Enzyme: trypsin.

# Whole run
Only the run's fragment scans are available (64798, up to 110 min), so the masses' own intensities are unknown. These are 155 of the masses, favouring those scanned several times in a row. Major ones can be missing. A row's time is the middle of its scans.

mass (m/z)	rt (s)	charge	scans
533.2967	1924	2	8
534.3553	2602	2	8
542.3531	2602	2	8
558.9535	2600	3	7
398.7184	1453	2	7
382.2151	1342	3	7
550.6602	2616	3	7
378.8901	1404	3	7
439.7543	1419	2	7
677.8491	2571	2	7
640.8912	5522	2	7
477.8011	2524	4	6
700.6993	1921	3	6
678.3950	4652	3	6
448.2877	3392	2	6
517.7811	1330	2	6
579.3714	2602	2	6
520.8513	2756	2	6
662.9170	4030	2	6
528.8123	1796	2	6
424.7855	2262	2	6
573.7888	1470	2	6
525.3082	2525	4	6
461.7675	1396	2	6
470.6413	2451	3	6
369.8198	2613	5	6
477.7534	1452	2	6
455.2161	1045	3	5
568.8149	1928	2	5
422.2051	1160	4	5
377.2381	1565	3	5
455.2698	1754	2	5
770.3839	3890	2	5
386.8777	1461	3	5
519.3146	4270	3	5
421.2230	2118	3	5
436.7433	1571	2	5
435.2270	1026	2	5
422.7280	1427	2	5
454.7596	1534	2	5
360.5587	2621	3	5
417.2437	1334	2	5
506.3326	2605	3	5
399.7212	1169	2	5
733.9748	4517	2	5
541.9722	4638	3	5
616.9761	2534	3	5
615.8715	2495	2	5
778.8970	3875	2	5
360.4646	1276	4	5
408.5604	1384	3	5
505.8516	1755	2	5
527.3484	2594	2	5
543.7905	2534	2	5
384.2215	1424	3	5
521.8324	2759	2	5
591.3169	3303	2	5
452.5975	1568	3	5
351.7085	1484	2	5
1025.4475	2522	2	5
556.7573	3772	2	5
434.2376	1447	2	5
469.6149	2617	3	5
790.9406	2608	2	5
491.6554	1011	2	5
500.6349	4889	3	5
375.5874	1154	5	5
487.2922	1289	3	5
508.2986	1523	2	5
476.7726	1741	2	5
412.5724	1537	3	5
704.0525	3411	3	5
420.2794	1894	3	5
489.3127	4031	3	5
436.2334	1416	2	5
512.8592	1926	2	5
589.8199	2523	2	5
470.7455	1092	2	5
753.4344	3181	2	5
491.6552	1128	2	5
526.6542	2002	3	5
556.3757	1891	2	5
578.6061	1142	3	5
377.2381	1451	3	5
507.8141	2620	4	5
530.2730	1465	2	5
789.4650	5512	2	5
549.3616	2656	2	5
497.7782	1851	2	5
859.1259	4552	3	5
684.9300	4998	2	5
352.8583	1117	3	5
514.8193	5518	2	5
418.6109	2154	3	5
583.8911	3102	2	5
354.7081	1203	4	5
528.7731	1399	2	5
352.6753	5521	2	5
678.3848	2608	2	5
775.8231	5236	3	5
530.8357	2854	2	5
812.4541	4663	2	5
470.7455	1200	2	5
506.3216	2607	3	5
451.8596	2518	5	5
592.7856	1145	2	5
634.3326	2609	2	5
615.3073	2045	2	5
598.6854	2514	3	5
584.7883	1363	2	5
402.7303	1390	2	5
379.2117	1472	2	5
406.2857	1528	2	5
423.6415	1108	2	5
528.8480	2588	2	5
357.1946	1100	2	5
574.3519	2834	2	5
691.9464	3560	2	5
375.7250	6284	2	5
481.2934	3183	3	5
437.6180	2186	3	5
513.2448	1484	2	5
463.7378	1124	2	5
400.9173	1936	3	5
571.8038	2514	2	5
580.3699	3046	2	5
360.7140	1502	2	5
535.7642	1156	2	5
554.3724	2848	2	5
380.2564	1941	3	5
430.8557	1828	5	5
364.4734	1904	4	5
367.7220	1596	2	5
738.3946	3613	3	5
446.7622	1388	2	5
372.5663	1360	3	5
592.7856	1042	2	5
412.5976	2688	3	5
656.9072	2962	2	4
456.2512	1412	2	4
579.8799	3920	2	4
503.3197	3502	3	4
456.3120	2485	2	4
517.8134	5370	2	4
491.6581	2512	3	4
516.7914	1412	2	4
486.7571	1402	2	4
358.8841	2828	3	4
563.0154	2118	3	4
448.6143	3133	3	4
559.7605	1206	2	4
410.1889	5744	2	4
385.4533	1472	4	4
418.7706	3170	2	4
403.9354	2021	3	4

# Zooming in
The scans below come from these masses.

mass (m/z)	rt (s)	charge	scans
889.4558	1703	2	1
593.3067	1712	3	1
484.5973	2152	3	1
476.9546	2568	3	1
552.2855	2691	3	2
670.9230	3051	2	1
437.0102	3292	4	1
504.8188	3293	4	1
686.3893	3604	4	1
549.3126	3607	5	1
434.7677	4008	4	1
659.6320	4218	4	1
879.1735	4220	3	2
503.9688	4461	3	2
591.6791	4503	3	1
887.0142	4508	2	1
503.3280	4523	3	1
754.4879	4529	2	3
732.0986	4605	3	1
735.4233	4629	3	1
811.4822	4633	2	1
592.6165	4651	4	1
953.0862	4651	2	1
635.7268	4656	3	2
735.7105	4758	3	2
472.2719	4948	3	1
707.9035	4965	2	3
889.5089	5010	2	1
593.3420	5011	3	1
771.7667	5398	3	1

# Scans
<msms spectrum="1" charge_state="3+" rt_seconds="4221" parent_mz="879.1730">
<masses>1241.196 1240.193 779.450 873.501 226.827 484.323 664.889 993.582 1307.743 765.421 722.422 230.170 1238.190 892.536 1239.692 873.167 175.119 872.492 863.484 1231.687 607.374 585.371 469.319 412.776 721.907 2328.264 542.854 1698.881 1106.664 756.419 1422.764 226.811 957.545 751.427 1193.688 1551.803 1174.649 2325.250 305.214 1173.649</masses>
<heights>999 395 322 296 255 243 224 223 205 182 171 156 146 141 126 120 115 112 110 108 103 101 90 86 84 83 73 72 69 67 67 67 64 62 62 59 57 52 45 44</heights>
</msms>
What each peak is:
- y1, 175.119
- y4, 484.323
- y5, 585.371
- y6, 722.422
- y7, 779.450
- y8, 892.536
- y9, 993.582
- y10, 1106.664
- y11, 1193.688
- y12, 1307.743
- y13, 1422.764
- y14, 1551.803
- y15, 1698.881
- b2²⁺, 412.776
- b3²⁺, 469.319
- b4²⁺, 542.854
- b5²⁺, 607.374
- b6²⁺, 664.889
- b7²⁺, 721.907
- b8²⁺, 765.421
- b10²⁺, 872.492
- b12²⁺, 957.545
- b8-H2O²⁺, 756.419
- b10-H2O²⁺, 863.484
- prec-H2O³⁺, 873.167
- prec-NH3³⁺, 873.501
- tag ion, 305.214
Peptide call: [TMTpro]-SK[TMTpro]IFEDNSLTIGHTPLVR (high)

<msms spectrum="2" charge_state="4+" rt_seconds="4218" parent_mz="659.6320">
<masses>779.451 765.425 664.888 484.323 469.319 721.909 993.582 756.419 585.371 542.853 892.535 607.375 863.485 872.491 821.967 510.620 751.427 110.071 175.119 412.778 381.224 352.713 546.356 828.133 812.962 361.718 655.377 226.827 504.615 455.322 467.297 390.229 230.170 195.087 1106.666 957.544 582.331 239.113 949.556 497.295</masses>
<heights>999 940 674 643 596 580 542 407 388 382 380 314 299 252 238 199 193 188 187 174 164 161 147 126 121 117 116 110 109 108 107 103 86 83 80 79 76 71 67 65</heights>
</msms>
The same neutral mass as scan 1, in a different charge state and at about the same time. Recurring here: scan 1's b12²⁺, y1, y4, y5, y7, y8, y9 and y10.
What each peak is:
- y1, 175.119
- y4, 484.323
- y5, 585.371
- y6²⁺, 361.718
- y7, 779.451
- y7²⁺, 390.229
- y8, 892.535
- y9, 993.582
- y9²⁺, 497.295
- y10, 1106.666
- b2²⁺, 412.778
- b3²⁺, 469.319
- b4²⁺, 542.853
- b5²⁺, 607.375
- b6²⁺, 664.888
- b7²⁺, 721.909
- b8²⁺, 765.425
- b9²⁺, 821.967
- b10²⁺, 872.491
- b12²⁺, 957.544
- y4-NH3, 467.297
- y6-H2O²⁺, 352.713
- y7-H2O²⁺, 381.224
- b8-H2O²⁺, 756.419
- b9-H2O²⁺, 812.962
- b10-H2O²⁺, 863.485
- prec-NH3⁴⁺, 655.377
- internal GH, 195.087
- internal HT, 239.113
- immonium H, 110.071
Peptide call: [TMTpro]-SK[TMTpro]IFEDNSLTIGHTPLVR (high)

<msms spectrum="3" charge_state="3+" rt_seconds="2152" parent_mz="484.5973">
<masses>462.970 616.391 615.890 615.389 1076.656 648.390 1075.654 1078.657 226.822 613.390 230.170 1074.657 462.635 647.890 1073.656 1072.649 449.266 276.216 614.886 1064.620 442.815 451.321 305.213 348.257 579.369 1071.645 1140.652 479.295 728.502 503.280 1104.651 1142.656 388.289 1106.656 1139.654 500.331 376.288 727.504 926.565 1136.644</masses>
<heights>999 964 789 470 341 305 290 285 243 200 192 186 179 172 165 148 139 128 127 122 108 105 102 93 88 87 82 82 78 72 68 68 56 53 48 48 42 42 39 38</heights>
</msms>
What each peak is: none
Peptide call: no reliable match

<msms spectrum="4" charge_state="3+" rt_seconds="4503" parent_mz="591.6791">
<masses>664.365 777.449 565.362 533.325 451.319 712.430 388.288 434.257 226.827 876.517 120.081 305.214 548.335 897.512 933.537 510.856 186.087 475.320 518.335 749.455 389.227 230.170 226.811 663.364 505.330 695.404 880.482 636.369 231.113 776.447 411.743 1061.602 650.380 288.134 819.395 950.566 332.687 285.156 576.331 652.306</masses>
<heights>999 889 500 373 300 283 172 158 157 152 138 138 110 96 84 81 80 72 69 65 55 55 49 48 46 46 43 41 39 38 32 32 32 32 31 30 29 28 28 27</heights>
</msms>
What each peak is:
- y1, 451.319
- y2, 565.362
- y3, 712.430
- y5, 897.512
- b1, 434.257
- b2, 533.325
- b3, 664.365
- b4, 777.449
- b5, 876.517
- b6, 933.537
- b7, 1061.602
- y2-NH3, 548.335
- y3-NH3, 695.404
- y5-NH3, 880.482
- a2, 505.330
- a3, 636.369
- a4, 749.455
- internal GQ, 186.087
- internal VGQ, 285.156
- immonium F, 120.081
- tag ion, 305.214
Peptide call: [TMTpro]-EVMLVGQFNK[TMTpro] (high)

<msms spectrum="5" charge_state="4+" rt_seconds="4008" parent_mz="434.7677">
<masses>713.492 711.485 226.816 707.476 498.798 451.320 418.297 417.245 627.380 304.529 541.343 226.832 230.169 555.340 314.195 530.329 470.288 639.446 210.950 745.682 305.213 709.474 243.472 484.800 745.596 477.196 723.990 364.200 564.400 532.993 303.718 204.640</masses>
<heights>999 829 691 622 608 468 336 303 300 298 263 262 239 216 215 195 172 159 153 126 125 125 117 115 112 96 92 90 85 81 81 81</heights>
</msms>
What each peak is:
- y3, 417.245
- y4, 530.329
- y5, 627.380
- y5²⁺, 314.195
- b1, 418.297
- b5²⁺, 470.288
- b6²⁺, 498.798
- b7²⁺, 555.340
- tag ion, 305.213
Peptide call: [TMTpro]-ILRDHGIPILER (fairly high)

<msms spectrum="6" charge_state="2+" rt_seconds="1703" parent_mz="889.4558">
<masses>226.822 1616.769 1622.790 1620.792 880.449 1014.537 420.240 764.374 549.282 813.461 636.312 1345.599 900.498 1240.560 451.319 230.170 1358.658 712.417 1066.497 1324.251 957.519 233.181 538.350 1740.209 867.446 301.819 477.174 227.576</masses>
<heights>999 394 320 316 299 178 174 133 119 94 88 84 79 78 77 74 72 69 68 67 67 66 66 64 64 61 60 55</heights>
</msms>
What each peak is:
- y1, 451.319
- y2, 538.350
- y4, 712.417
- y5, 813.461
- y6, 900.498
- y7, 957.519
- y8, 1014.537
- y11, 1358.658
- b1, 420.240
- b2, 549.282
- b3, 636.312
- b4, 764.374
- b8, 1066.497
- b10, 1240.560
- prec-H2O²⁺, 880.449
Peptide call: [TMTpro]-DESQGGSTSSSK[TMTpro] (high)

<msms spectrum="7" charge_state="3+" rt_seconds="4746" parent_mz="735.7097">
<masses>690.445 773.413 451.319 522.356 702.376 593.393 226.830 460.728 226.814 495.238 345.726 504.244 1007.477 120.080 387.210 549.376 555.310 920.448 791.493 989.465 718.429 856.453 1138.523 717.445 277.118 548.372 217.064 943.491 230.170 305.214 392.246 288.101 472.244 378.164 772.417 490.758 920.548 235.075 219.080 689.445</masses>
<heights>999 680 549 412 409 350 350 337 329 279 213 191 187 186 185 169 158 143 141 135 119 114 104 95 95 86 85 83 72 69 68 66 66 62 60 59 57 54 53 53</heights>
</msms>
What each peak is:
- y1, 451.319
- y2, 522.356
- y3, 593.393
- y4, 690.445
- y4²⁺, 345.726
- y5, 791.493
- b1, 392.246
- b2, 555.310
- b3, 702.376
- b4, 773.413
- b5, 920.448
- b6, 1007.477
- b7, 1138.523
- b5-CH4SO, 856.453
- b6-H2O, 989.465
- internal M[Oxidation]S-H2O, 217.064
- internal AM[Oxidation], 219.080
- internal M[Oxidation]S, 235.075
- internal FE, 277.118
- internal FET, 378.164
- immonium F, 120.080
- tag ion, 305.214
Peptide call: [TMTpro]-SYFAM[Oxidation]SMFETPAAK[TMTpro] (high)

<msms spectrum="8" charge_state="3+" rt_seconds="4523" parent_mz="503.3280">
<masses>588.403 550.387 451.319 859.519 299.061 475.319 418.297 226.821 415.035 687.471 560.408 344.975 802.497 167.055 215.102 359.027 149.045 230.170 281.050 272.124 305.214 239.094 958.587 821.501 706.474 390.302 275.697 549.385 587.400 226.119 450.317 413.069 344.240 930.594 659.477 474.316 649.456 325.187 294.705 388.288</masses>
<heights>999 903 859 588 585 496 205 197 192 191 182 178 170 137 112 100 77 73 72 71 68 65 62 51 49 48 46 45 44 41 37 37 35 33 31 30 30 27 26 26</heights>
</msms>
What each peak is:
- y1, 451.319
- y2, 550.387
- y2²⁺, 275.697
- y3, 649.456
- y4, 706.474
- y5, 821.501
- b1, 418.297
- b2, 475.319
- b3, 588.403
- b4, 687.471
- b5, 802.497
- b6, 859.519
- b7, 958.587
- a1, 390.302
- a3, 560.408
- a4, 659.477
- a7, 930.594
- internal VD, 215.102
- internal VDG, 272.124
- tag ion, 305.214
Peptide call: [TMTpro]-IGLVDGVVK[TMTpro] (high)

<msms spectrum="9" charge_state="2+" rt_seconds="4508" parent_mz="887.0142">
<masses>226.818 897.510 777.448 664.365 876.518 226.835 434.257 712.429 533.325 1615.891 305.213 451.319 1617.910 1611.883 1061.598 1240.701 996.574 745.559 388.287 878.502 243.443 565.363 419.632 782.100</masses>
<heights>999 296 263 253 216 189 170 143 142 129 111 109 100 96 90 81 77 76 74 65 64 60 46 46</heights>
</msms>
The same neutral mass as scan 4, at another charge and at about the same time. The peaks in common include that scan's b3, b4, b5, b7, y1, y2, y3 and y5.
What each peak is:
- y1, 451.319
- y2, 565.363
- y3, 712.429
- y5, 897.510
- y6, 996.574
- y8, 1240.701
- b1, 434.257
- b2, 533.325
- b3, 664.365
- b4, 777.448
- b5, 876.518
- b7, 1061.598
- prec-NH3²⁺, 878.502
- tag ion, 305.213
Peptide call: [TMTpro]-EVMLVGQFNK[TMTpro] (high)

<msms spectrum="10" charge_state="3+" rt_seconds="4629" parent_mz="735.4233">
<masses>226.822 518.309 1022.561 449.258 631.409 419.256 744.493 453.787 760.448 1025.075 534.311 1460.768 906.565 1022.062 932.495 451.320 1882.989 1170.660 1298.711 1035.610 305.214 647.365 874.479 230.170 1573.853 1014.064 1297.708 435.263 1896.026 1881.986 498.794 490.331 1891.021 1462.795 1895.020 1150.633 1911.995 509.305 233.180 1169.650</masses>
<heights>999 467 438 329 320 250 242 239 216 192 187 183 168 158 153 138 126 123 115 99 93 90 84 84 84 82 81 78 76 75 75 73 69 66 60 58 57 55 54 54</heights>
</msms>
What each peak is:
- y5, 906.565
- y5²⁺, 453.787
- y6, 1035.610
- y6²⁺, 518.309
- y7, 1150.633
- y8, 1297.708
- y9, 1460.768
- y10, 1573.853
- b1, 419.256
- b3, 631.409
- b4, 744.493
- b7, 1169.650
- y6-H2O²⁺, 509.305
- a2, 490.331
- tag ion, 305.214
- y8 M+1, 1298.711
Peptide call: [TMTpro]-NVLIYFDEPTTK[TMTpro]R (high)

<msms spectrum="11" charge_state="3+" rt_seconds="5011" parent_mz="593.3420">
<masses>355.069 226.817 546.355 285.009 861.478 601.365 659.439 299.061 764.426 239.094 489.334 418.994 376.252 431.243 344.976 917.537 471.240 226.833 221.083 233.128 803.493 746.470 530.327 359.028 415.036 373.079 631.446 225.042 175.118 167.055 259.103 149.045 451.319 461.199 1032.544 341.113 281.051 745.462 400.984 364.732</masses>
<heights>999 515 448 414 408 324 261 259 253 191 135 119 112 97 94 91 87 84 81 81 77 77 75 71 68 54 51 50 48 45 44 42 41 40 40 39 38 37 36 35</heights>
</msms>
What each peak is:
- y1, 175.118
- y4, 530.327
- y5, 601.365
- y6, 764.426
- y7, 861.478
- y7²⁺, 431.243
- y9, 1032.544
- b1, 376.252
- b2, 489.334
- b3, 546.355
- b4, 659.439
- b5, 746.470
- b6, 803.493
- b7, 917.537
- a4, 631.446
- internal SGN, 259.103
- internal PYAE, 461.199
Peptide call: [TMTpro]-ALGLSGNPYAELLR (high)

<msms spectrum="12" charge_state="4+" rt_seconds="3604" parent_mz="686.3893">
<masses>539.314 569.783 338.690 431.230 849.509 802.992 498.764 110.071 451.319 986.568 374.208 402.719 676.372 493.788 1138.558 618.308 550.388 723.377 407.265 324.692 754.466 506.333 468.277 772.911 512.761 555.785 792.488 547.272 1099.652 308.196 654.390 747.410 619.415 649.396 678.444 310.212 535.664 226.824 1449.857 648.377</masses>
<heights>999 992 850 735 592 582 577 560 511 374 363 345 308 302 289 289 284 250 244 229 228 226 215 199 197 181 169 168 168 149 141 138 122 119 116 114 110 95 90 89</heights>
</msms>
What each peak is:
- y1, 451.319
- y2, 550.388
- y3, 678.444
- y4, 792.488
- y5, 849.509
- y6, 986.568
- y6²⁺, 493.788
- y7, 1099.652
- y9²⁺, 649.396
- y11²⁺, 754.466
- y12²⁺, 802.992
- y12³⁺, 535.664
- b1, 468.277
- b2, 539.314
- b3, 676.372
- b3²⁺, 338.690
- b4, 747.410
- b4²⁺, 374.208
- b5²⁺, 402.719
- b6²⁺, 431.230
- b7²⁺, 512.761
- b8, 1138.558
- b8²⁺, 569.783
- b9²⁺, 618.308
- b11²⁺, 723.377
- b12²⁺, 772.911
- a3, 648.377
- internal PPI, 308.196
- internal PIV, 310.212
- internal PPIV, 407.265
- internal PPIVV, 506.333
- internal PPIVVI, 619.415
- immonium H, 110.071
Peptide call: [TMTpro]-YAHAGGYNPPIVVIHGNQVK[TMTpro] (high)

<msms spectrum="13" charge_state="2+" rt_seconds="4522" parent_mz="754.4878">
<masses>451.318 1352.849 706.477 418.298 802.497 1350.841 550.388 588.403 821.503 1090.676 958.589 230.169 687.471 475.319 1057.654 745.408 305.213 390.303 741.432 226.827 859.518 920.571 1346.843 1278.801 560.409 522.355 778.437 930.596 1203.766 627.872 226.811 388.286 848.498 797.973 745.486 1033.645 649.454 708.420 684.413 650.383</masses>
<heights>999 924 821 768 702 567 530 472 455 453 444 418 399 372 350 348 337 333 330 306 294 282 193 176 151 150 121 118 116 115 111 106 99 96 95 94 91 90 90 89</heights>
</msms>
Same neutral mass as scan 8, at another charge and at about the same time. Recurring here: scan 8's b5, b6, b7, y1, y2, y3, y4 and y5.
What each peak is:
- y1, 451.318
- y2, 550.388
- y3, 649.454
- y4, 706.477
- y5, 821.503
- y6, 920.571
- y8, 1090.676
- b1, 418.298
- b2, 475.319
- b3, 588.403
- b4, 687.471
- b5, 802.497
- b6, 859.518
- b7, 958.589
- b8, 1057.654
- a1, 390.303
- a3, 560.409
- a7, 930.596
- prec-H2O²⁺, 745.486
- tag ion, 305.213
Peptide call: [TMTpro]-IGLVDGVVK[TMTpro] (high)

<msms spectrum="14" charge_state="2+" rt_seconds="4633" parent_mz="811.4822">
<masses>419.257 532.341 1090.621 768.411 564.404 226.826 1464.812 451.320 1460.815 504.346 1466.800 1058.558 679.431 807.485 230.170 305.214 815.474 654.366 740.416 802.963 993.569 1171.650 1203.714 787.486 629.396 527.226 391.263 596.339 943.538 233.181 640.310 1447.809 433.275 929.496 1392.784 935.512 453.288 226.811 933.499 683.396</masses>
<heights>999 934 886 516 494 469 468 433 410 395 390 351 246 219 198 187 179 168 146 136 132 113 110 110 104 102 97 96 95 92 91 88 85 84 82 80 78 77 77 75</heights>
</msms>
What each peak is:
- y1, 451.320
- y2, 564.404
- y3, 679.431
- y4, 807.485
- y5, 993.569
- y6, 1090.621
- y7, 1203.714
- b1, 419.257
- b2, 532.341
- b3, 629.396
- b4, 815.474
- b5, 943.538
- b6, 1058.558
- b7, 1171.650
- a1, 391.263
- a2, 504.346
- prec-NH3²⁺, 802.963
- internal PWQD, 527.226
- internal PWQDL, 640.310
- tag ion, 305.214
Peptide call: [TMTpro]-NLPWQDLK[TMTpro] (high)

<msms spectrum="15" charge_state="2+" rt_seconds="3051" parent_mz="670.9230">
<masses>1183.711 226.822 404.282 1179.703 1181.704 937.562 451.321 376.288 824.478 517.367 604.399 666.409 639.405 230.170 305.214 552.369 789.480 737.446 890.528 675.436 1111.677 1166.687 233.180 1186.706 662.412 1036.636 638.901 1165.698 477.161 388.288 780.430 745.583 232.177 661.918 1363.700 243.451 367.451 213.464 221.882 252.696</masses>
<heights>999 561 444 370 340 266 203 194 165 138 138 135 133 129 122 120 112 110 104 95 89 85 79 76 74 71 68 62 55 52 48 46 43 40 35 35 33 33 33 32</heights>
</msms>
What each peak is:
- y1, 451.321
- y2, 552.369
- y3, 666.409
- y4, 737.446
- y5, 824.478
- y6, 937.562
- b1, 404.282
- b2, 517.367
- b3, 604.399
- b4, 675.436
- b5, 789.480
- b6, 890.528
- a1, 376.288
- prec-H2O²⁺, 661.918
- prec-NH3²⁺, 662.412
- tag ion, 305.214
Peptide call: [TMTpro]-VLSANTK[TMTpro] (high)

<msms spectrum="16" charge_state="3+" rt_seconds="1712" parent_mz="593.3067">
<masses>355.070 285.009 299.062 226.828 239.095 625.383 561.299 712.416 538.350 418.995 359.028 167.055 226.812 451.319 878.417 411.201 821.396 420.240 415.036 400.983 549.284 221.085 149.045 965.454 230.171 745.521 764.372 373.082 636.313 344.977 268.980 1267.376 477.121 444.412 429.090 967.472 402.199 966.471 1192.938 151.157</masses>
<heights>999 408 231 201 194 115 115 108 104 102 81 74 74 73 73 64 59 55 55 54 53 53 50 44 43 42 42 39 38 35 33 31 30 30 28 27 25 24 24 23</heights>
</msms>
Same neutral mass as scan 6, in a different charge state and at about the same time. Recurring here: scan 6's b1, b2, b3, b4, y1, y2 and y4.
What each peak is:
- y1, 451.319
- y2, 538.350
- y3, 625.383
- y4, 712.416
- b1, 420.240
- b2, 549.284
- b3, 636.313
- b4, 764.372
- b5, 821.396
- b6, 878.417
- b7, 965.454
Peptide call: [TMTpro]-DESQGGSTSSSK[TMTpro] (high)

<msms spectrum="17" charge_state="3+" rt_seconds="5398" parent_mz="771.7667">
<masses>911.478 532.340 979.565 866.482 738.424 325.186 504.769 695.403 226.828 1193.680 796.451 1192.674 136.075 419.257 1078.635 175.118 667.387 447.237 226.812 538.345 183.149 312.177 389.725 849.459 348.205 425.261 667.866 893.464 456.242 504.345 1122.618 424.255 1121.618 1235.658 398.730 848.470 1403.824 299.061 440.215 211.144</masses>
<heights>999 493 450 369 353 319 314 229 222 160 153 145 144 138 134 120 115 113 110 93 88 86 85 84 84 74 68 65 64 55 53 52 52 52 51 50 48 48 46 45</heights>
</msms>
What each peak is:
- y1, 175.118
- y2, 312.177
- y3, 425.261
- y4, 538.345
- y5, 667.387
- y6, 738.424
- y7, 866.482
- y8, 979.565
- y9, 1078.635
- y10, 1192.674
- b1, 419.257
- b2, 532.340
- b3, 695.403
- b4, 796.451
- b5, 911.478
- b7, 1121.618
- b8, 1235.658
- y7-H2O, 848.470
- y7-NH3, 849.459
- b5-H2O, 893.464
- a2, 504.345
- internal PL-CO, 183.149
- internal PL, 211.144
- internal PLN, 325.186
- internal PLNV, 424.255
- internal DPLN, 440.215
- immonium Y, 136.075
- b7 M+1, 1122.618
- y10 M+1, 1193.680
Peptide call: [TMTpro]-NIYTDPLNVLQAELLHR (high)

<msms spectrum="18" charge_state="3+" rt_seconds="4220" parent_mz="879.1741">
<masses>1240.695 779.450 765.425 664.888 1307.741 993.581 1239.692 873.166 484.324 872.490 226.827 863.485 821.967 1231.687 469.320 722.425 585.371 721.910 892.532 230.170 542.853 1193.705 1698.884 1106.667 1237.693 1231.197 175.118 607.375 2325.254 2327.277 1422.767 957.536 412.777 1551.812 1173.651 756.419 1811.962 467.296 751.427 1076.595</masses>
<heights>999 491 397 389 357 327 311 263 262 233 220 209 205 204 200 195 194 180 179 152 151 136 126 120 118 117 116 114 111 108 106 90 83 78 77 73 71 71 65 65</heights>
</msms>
Same neutral mass as scan 2, at another charge and at about the same time. Recurring here: that scan's b12²⁺, y1, y4, y5, y7, y8, y9 and y10.
What each peak is:
- y1, 175.118
- y4, 484.324
- y5, 585.371
- y6, 722.425
- y7, 779.450
- y8, 892.532
- y9, 993.581
- y10, 1106.667
- y11, 1193.705
- y12, 1307.741
- y13, 1422.767
- y14, 1551.812
- y15, 1698.884
- y16, 1811.962
- b2²⁺, 412.777
- b3²⁺, 469.320
- b4²⁺, 542.853
- b5²⁺, 607.375
- b6²⁺, 664.888
- b7²⁺, 721.910
- b8²⁺, 765.425
- b9²⁺, 821.967
- b10²⁺, 872.490
- b12²⁺, 957.536
- b14²⁺, 1076.595
- b17²⁺, 1231.197
- y4-NH3, 467.296
- b8-H2O²⁺, 756.419
- b10-H2O²⁺, 863.485
- prec-H2O³⁺, 873.166
Peptide call: [TMTpro]-SK[TMTpro]IFEDNSLTIGHTPLVR (high)

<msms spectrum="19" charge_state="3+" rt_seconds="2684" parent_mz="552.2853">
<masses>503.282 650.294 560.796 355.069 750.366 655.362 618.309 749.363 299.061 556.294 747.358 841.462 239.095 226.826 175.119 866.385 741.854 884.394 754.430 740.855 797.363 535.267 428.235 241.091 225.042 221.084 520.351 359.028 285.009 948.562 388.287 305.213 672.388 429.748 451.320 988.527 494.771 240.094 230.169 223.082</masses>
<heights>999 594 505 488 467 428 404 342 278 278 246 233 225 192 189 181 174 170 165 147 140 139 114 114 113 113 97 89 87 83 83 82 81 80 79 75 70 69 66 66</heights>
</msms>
What each peak is:
- y1, 175.119
- y5, 672.388
- y7²⁺, 429.748
- y8²⁺, 503.282
- y9²⁺, 560.796
- y10²⁺, 618.309
- b2, 535.267
- b3, 650.294
- b4, 797.363
- b5, 884.394
- y3-NH3, 428.235
- y4-NH3, 556.294
- y5-NH3, 655.362
- y6-NH3, 754.430
- y7-NH3, 841.462
- y8-NH3, 988.527
- y8-NH3²⁺, 494.771
- b5-H2O, 866.385
- tag ion, 305.213
Peptide call: [TMTpro]-DDDFSVVQNRR (high)

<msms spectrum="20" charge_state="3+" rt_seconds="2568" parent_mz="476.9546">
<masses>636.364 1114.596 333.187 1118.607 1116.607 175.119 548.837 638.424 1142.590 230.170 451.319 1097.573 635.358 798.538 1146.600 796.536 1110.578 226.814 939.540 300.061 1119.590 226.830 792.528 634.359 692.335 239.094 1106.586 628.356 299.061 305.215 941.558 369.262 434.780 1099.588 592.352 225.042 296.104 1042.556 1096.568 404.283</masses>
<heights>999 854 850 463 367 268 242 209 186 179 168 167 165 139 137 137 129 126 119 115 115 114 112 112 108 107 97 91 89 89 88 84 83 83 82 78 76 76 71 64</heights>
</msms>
What each peak is:
- y1, 175.119
- y3, 333.187
- y6, 692.335
- b1²⁺, 369.262
- b2²⁺, 434.780
- b4²⁺, 548.837
- b5²⁺, 592.352
- tag ion, 305.215
Peptide call: [TMTpro]-K[TMTpro]MLDSAR (fairly high)

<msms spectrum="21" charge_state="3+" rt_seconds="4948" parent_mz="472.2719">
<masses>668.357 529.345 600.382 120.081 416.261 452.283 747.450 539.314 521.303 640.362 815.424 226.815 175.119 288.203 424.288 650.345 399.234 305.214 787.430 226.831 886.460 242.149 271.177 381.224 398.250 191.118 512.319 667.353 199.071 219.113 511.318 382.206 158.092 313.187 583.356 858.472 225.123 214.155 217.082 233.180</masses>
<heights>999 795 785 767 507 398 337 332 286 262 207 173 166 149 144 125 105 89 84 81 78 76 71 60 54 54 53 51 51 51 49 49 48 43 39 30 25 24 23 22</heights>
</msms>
What each peak is:
- y1, 175.119
- y2, 288.203
- y3, 416.261
- y4, 529.345
- y5, 600.382
- y6, 747.450
- b1, 452.283
- b2, 539.314
- b3, 668.357
- b4, 815.424
- b5, 886.460
- y1-NH3, 158.092
- y2-NH3, 271.177
- y3-H2O, 398.250
- y3-NH3, 399.234
- y4-NH3, 512.319
- y5-NH3, 583.356
- b2-H2O, 521.303
- b3-H2O, 650.345
- a1, 424.288
- a2, 511.318
- a3, 640.362
- a4, 787.430
- a5, 858.472
- internal FA-CO, 191.118
- internal SE-H2O, 199.071
- internal LQ-CO, 214.155
- internal SE, 217.082
- internal FA, 219.113
- internal LQ, 242.149
- internal ALQ, 313.187
- immonium F, 120.081
- tag ion, 305.214
Peptide call: [TMTpro]-FSEFALQLR (high)

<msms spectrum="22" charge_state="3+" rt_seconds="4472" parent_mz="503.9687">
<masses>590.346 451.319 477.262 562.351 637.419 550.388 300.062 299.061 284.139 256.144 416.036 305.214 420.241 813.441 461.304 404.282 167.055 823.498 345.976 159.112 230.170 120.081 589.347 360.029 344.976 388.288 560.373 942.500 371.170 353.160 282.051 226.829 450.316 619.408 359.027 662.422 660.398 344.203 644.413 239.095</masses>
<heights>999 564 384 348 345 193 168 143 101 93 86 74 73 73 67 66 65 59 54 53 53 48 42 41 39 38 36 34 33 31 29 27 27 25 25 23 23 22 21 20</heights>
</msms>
What each peak is:
- y1, 451.319
- y2, 550.388
- y3, 637.419
- y4, 823.498
- b1, 420.241
- b2, 477.262
- b3, 590.346
- y3-H2O, 619.408
- b6-H2O, 942.500
- a3, 562.351
- internal PW-CO, 256.144
- internal PW, 284.139
- internal PWS-H2O, 353.160
- internal PWS, 371.170
- tag ion, 305.214
Peptide call: [TMTpro]-DGLPWSVK[TMTpro] (high)

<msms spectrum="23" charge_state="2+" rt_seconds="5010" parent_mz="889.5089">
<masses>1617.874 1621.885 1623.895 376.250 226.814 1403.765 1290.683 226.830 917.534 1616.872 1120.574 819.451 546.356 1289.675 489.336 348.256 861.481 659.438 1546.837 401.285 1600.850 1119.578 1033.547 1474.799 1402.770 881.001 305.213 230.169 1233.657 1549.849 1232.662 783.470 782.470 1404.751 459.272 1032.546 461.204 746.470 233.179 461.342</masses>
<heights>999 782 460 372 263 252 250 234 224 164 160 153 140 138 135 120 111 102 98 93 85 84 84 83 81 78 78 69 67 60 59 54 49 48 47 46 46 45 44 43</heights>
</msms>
Same neutral mass as scan 11, in a different charge state and at about the same time. Shared peaks include scan 11's b1, b2, b3, b4, b5, b7, y7 and y9.
What each peak is:
- y3, 401.285
- y7, 861.481
- y9, 1032.546
- y10, 1119.578
- y11, 1232.662
- y12, 1289.675
- y13, 1402.770
- b1, 376.250
- b2, 489.336
- b3, 546.356
- b4, 659.438
- b5, 746.470
- b7, 917.534
- a1, 348.256
- a2, 461.342
- prec-NH3²⁺, 881.001
- internal PYAE, 461.204
- tag ion, 305.213
- y11 M+1, 1233.657
Peptide call: [TMTpro]-ALGLSGNPYAELLR (high)

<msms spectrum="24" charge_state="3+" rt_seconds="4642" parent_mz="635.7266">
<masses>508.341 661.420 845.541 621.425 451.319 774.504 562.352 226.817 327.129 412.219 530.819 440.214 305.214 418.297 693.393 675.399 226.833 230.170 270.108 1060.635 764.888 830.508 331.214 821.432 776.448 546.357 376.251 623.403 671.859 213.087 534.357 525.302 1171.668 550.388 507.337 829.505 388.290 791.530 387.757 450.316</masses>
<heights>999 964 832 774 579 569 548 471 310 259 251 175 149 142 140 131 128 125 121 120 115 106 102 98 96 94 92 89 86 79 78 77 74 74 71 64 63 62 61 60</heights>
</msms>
What each peak is:
- y1, 451.319
- y2, 508.341
- y3, 621.425
- y5, 791.530
- y8, 1060.635
- y8²⁺, 530.819
- b3, 562.352
- b4, 661.420
- b5, 774.504
- b6, 845.541
- b10, 1171.668
- y5-NH3²⁺, 387.757
- a3, 534.357
- internal PD, 213.087
- internal PDG, 270.108
- internal PDGG, 327.129
- internal PDGGI, 440.214
- tag ion, 305.214
Peptide call: [TMTpro]-TGVVLAPDGGILGK[TMTpro] (high)

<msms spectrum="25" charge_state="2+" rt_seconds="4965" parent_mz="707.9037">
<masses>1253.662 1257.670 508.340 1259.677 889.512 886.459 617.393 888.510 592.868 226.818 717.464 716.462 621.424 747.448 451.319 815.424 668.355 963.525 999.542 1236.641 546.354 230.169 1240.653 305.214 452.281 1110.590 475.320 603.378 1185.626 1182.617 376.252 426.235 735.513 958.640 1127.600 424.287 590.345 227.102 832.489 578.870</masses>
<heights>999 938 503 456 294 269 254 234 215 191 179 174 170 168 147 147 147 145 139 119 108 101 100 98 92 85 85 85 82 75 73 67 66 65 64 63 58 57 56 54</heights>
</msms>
Same neutral mass as scan 21, at another charge and at about the same time. The peaks in common include scan 21's b1, b3, b4, b5 and y6.
What each peak is:
- y6, 747.448
- y8, 963.525
- b1, 452.281
- b3, 668.355
- b4, 815.424
- b5, 886.459
- b6, 999.542
- b7, 1127.600
- a1, 424.287
- tag ion, 305.214
Peptide call: [TMTpro]-FSEFALQLR (high)

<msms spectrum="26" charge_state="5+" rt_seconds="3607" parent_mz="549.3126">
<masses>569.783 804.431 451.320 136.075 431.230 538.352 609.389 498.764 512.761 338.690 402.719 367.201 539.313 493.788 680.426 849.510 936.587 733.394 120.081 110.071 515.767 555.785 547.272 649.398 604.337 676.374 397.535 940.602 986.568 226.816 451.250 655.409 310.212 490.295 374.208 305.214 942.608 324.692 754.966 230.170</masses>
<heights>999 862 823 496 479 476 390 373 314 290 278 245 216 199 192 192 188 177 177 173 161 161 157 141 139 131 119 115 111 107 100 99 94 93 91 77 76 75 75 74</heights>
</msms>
The same neutral mass as scan 12, in a different charge state and at about the same time. Shared peaks include scan 12's b6²⁺, b7²⁺, b8²⁺, y1, y5, y6, y6²⁺ and y9²⁺.
What each peak is:
- y1, 451.320
- y5, 849.510
- y6, 986.568
- y6²⁺, 493.788
- y9²⁺, 649.398
- b2, 539.313
- b3, 676.374
- b3²⁺, 338.690
- b4²⁺, 374.208
- b5, 804.431
- b5²⁺, 402.719
- b6²⁺, 431.230
- b7²⁺, 512.761
- b8²⁺, 569.783
- internal PIV, 310.212
- immonium H, 110.071
- immonium Y, 136.075
- tag ion, 305.214
Peptide call: [TMTpro]-YAHAGGYNPPIVVIHGNQVK[TMTpro] (high)

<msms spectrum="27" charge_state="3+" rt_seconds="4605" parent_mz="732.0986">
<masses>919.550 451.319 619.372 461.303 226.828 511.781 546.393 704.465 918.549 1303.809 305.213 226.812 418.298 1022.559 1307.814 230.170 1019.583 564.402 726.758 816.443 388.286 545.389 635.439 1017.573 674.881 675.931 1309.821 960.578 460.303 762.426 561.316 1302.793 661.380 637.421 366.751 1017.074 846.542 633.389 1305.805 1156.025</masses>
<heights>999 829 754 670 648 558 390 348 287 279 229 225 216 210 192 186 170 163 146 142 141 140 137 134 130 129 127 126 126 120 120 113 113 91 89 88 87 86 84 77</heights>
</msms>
What each peak is:
- y1, 451.319
- y2, 564.402
- y3, 635.439
- y4²⁺, 366.751
- y6, 846.542
- y7, 960.578
- b6, 1022.559
- b6²⁺, 511.781
- b7²⁺, 561.316
- b9²⁺, 674.881
- y2-H2O, 546.393
- tag ion, 305.213
Peptide call: [TMTpro]-DRLAFDVINGGPALK[TMTpro] (high)

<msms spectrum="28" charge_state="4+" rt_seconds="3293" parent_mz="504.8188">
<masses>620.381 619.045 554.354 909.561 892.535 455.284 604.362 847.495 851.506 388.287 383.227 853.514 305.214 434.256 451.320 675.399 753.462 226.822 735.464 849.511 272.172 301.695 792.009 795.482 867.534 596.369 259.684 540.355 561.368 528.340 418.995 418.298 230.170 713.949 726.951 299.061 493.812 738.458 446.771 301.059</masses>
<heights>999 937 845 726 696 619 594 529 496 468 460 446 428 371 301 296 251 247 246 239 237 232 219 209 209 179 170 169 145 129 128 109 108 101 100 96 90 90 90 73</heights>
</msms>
What each peak is:
- y2, 272.172
- y8, 909.561
- y8²⁺, 455.284
- y11²⁺, 735.464
- y12²⁺, 792.009
- y12³⁺, 528.340
- b1, 434.256
- b3, 604.362
- b4, 675.399
- b5²⁺, 554.354
- b9²⁺, 738.458
- y7-NH3, 795.482
- y8-NH3, 892.535
- y8-NH3²⁺, 446.771
- y11-NH3²⁺, 726.951
- internal GAK[TMTpro], 561.368
- tag ion, 305.214
Peptide call: [TMTpro]-ELGAK[TMTpro]PGITLRPR (high)

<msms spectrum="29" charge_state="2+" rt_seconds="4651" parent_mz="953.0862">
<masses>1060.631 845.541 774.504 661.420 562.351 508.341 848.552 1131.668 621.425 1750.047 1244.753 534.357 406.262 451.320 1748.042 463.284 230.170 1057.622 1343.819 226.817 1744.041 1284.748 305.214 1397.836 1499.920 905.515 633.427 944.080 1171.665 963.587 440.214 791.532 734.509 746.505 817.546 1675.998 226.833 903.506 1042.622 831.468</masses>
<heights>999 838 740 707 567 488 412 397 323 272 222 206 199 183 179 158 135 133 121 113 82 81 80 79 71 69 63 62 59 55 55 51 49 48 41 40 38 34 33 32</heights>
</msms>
Same neutral mass as scan 24, in a different charge state and at about the same time. Recurring here: that scan's b5, b6, b10, y1, y2, y3, y5 and y8.
What each peak is:
- y1, 451.320
- y2, 508.341
- y3, 621.425
- y4, 734.509
- y5, 791.532
- y6, 848.552
- y7, 963.587
- y8, 1060.631
- y9, 1131.668
- y10, 1244.753
- y11, 1343.819
- y13, 1499.920
- b1, 406.262
- b2, 463.284
- b3, 562.351
- b4, 661.420
- b5, 774.504
- b6, 845.541
- b8, 1057.622
- b10, 1171.665
- b11, 1284.748
- b12, 1397.836
- y8-H2O, 1042.622
- a3, 534.357
- a4, 633.427
- a5, 746.505
- a6, 817.546
- prec-H2O²⁺, 944.080
- internal PDGGI, 440.214
- tag ion, 305.214
Peptide call: [TMTpro]-TGVVLAPDGGILGK[TMTpro] (high)

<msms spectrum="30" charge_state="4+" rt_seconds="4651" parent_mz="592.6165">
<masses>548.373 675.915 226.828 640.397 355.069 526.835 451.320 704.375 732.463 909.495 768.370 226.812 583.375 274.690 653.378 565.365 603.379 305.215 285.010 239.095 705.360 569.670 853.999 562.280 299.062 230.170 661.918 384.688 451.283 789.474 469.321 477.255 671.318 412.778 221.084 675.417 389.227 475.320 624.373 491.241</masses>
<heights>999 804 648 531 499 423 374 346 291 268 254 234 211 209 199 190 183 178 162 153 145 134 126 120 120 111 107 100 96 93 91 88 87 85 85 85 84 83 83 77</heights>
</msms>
What each peak is:
- y1, 451.320
- y2, 548.373
- y2²⁺, 274.690
- b2²⁺, 412.778
- b3²⁺, 469.321
- b4²⁺, 526.835
- b5²⁺, 583.375
- b6²⁺, 640.397
- b7²⁺, 675.915
- b8²⁺, 732.463
- b9²⁺, 789.474
- b10²⁺, 853.999
- tag ion, 305.215
Peptide call: [TMTpro]-SK[TMTpro]LDLNALNELPK[TMTpro] (high)

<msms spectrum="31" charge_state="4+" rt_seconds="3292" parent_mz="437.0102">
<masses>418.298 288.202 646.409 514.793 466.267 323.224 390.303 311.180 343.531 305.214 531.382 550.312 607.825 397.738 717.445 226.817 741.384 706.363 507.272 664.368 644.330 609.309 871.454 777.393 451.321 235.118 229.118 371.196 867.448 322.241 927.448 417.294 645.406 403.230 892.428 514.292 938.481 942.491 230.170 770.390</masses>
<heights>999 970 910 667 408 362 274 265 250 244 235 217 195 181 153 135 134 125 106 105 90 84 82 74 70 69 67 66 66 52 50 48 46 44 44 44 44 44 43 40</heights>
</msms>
What each peak is:
- y1, 451.321
- y6²⁺, 514.793
- y7²⁺, 550.312
- y9²⁺, 664.368
- b1, 418.298
- b3, 646.409
- b4, 717.445
- a1, 390.303
- internal DL, 229.118
- tag ion, 305.214
Peptide call: [TMTpro]-IDLAM[Oxidation]YPAVK[TMTpro] (medium)

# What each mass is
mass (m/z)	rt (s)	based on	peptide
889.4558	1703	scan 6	[TMTpro]-DESQGGSTSSSK[TMTpro]
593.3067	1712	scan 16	[TMTpro]-DESQGGSTSSSK[TMTpro]
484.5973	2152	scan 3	unassigned
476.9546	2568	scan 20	[TMTpro]-K[TMTpro]MLDSAR
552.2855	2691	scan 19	[TMTpro]-DDDFSVVQNRR
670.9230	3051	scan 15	[TMTpro]-VLSANTK[TMTpro]
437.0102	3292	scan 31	[TMTpro]-IDLAM[Oxidation]YPAVK[TMTpro] (uncertain)
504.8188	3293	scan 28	[TMTpro]-ELGAK[TMTpro]PGITLRPR
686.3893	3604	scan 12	[TMTpro]-YAHAGGYNPPIVVIHGNQVK[TMTpro]
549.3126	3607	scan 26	[TMTpro]-YAHAGGYNPPIVVIHGNQVK[TMTpro]
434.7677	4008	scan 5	[TMTpro]-ILRDHGIPILER
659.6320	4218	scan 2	[TMTpro]-SK[TMTpro]IFEDNSLTIGHTPLVR
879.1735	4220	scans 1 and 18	[TMTpro]-SK[TMTpro]IFEDNSLTIGHTPLVR
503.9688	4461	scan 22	[TMTpro]-DGLPWSVK[TMTpro]
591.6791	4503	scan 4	[TMTpro]-EVMLVGQFNK[TMTpro]
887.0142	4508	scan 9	[TMTpro]-EVMLVGQFNK[TMTpro]
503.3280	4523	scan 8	[TMTpro]-IGLVDGVVK[TMTpro]
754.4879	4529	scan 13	[TMTpro]-IGLVDGVVK[TMTpro]
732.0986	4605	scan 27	[TMTpro]-DRLAFDVINGGPALK[TMTpro]
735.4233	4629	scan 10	[TMTpro]-NVLIYFDEPTTK[TMTpro]R
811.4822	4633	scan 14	[TMTpro]-NLPWQDLK[TMTpro]
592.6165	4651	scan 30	[TMTpro]-SK[TMTpro]LDLNALNELPK[TMTpro]
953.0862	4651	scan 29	[TMTpro]-TGVVLAPDGGILGK[TMTpro]
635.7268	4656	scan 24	[TMTpro]-TGVVLAPDGGILGK[TMTpro]
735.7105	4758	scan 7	[TMTpro]-SYFAM[Oxidation]SMFETPAAK[TMTpro]
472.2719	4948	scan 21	[TMTpro]-FSEFALQLR
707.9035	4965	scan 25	[TMTpro]-FSEFALQLR
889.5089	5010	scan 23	[TMTpro]-ALGLSGNPYAELLR
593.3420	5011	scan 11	[TMTpro]-ALGLSGNPYAELLR
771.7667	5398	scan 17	[TMTpro]-NIYTDPLNVLQAELLHR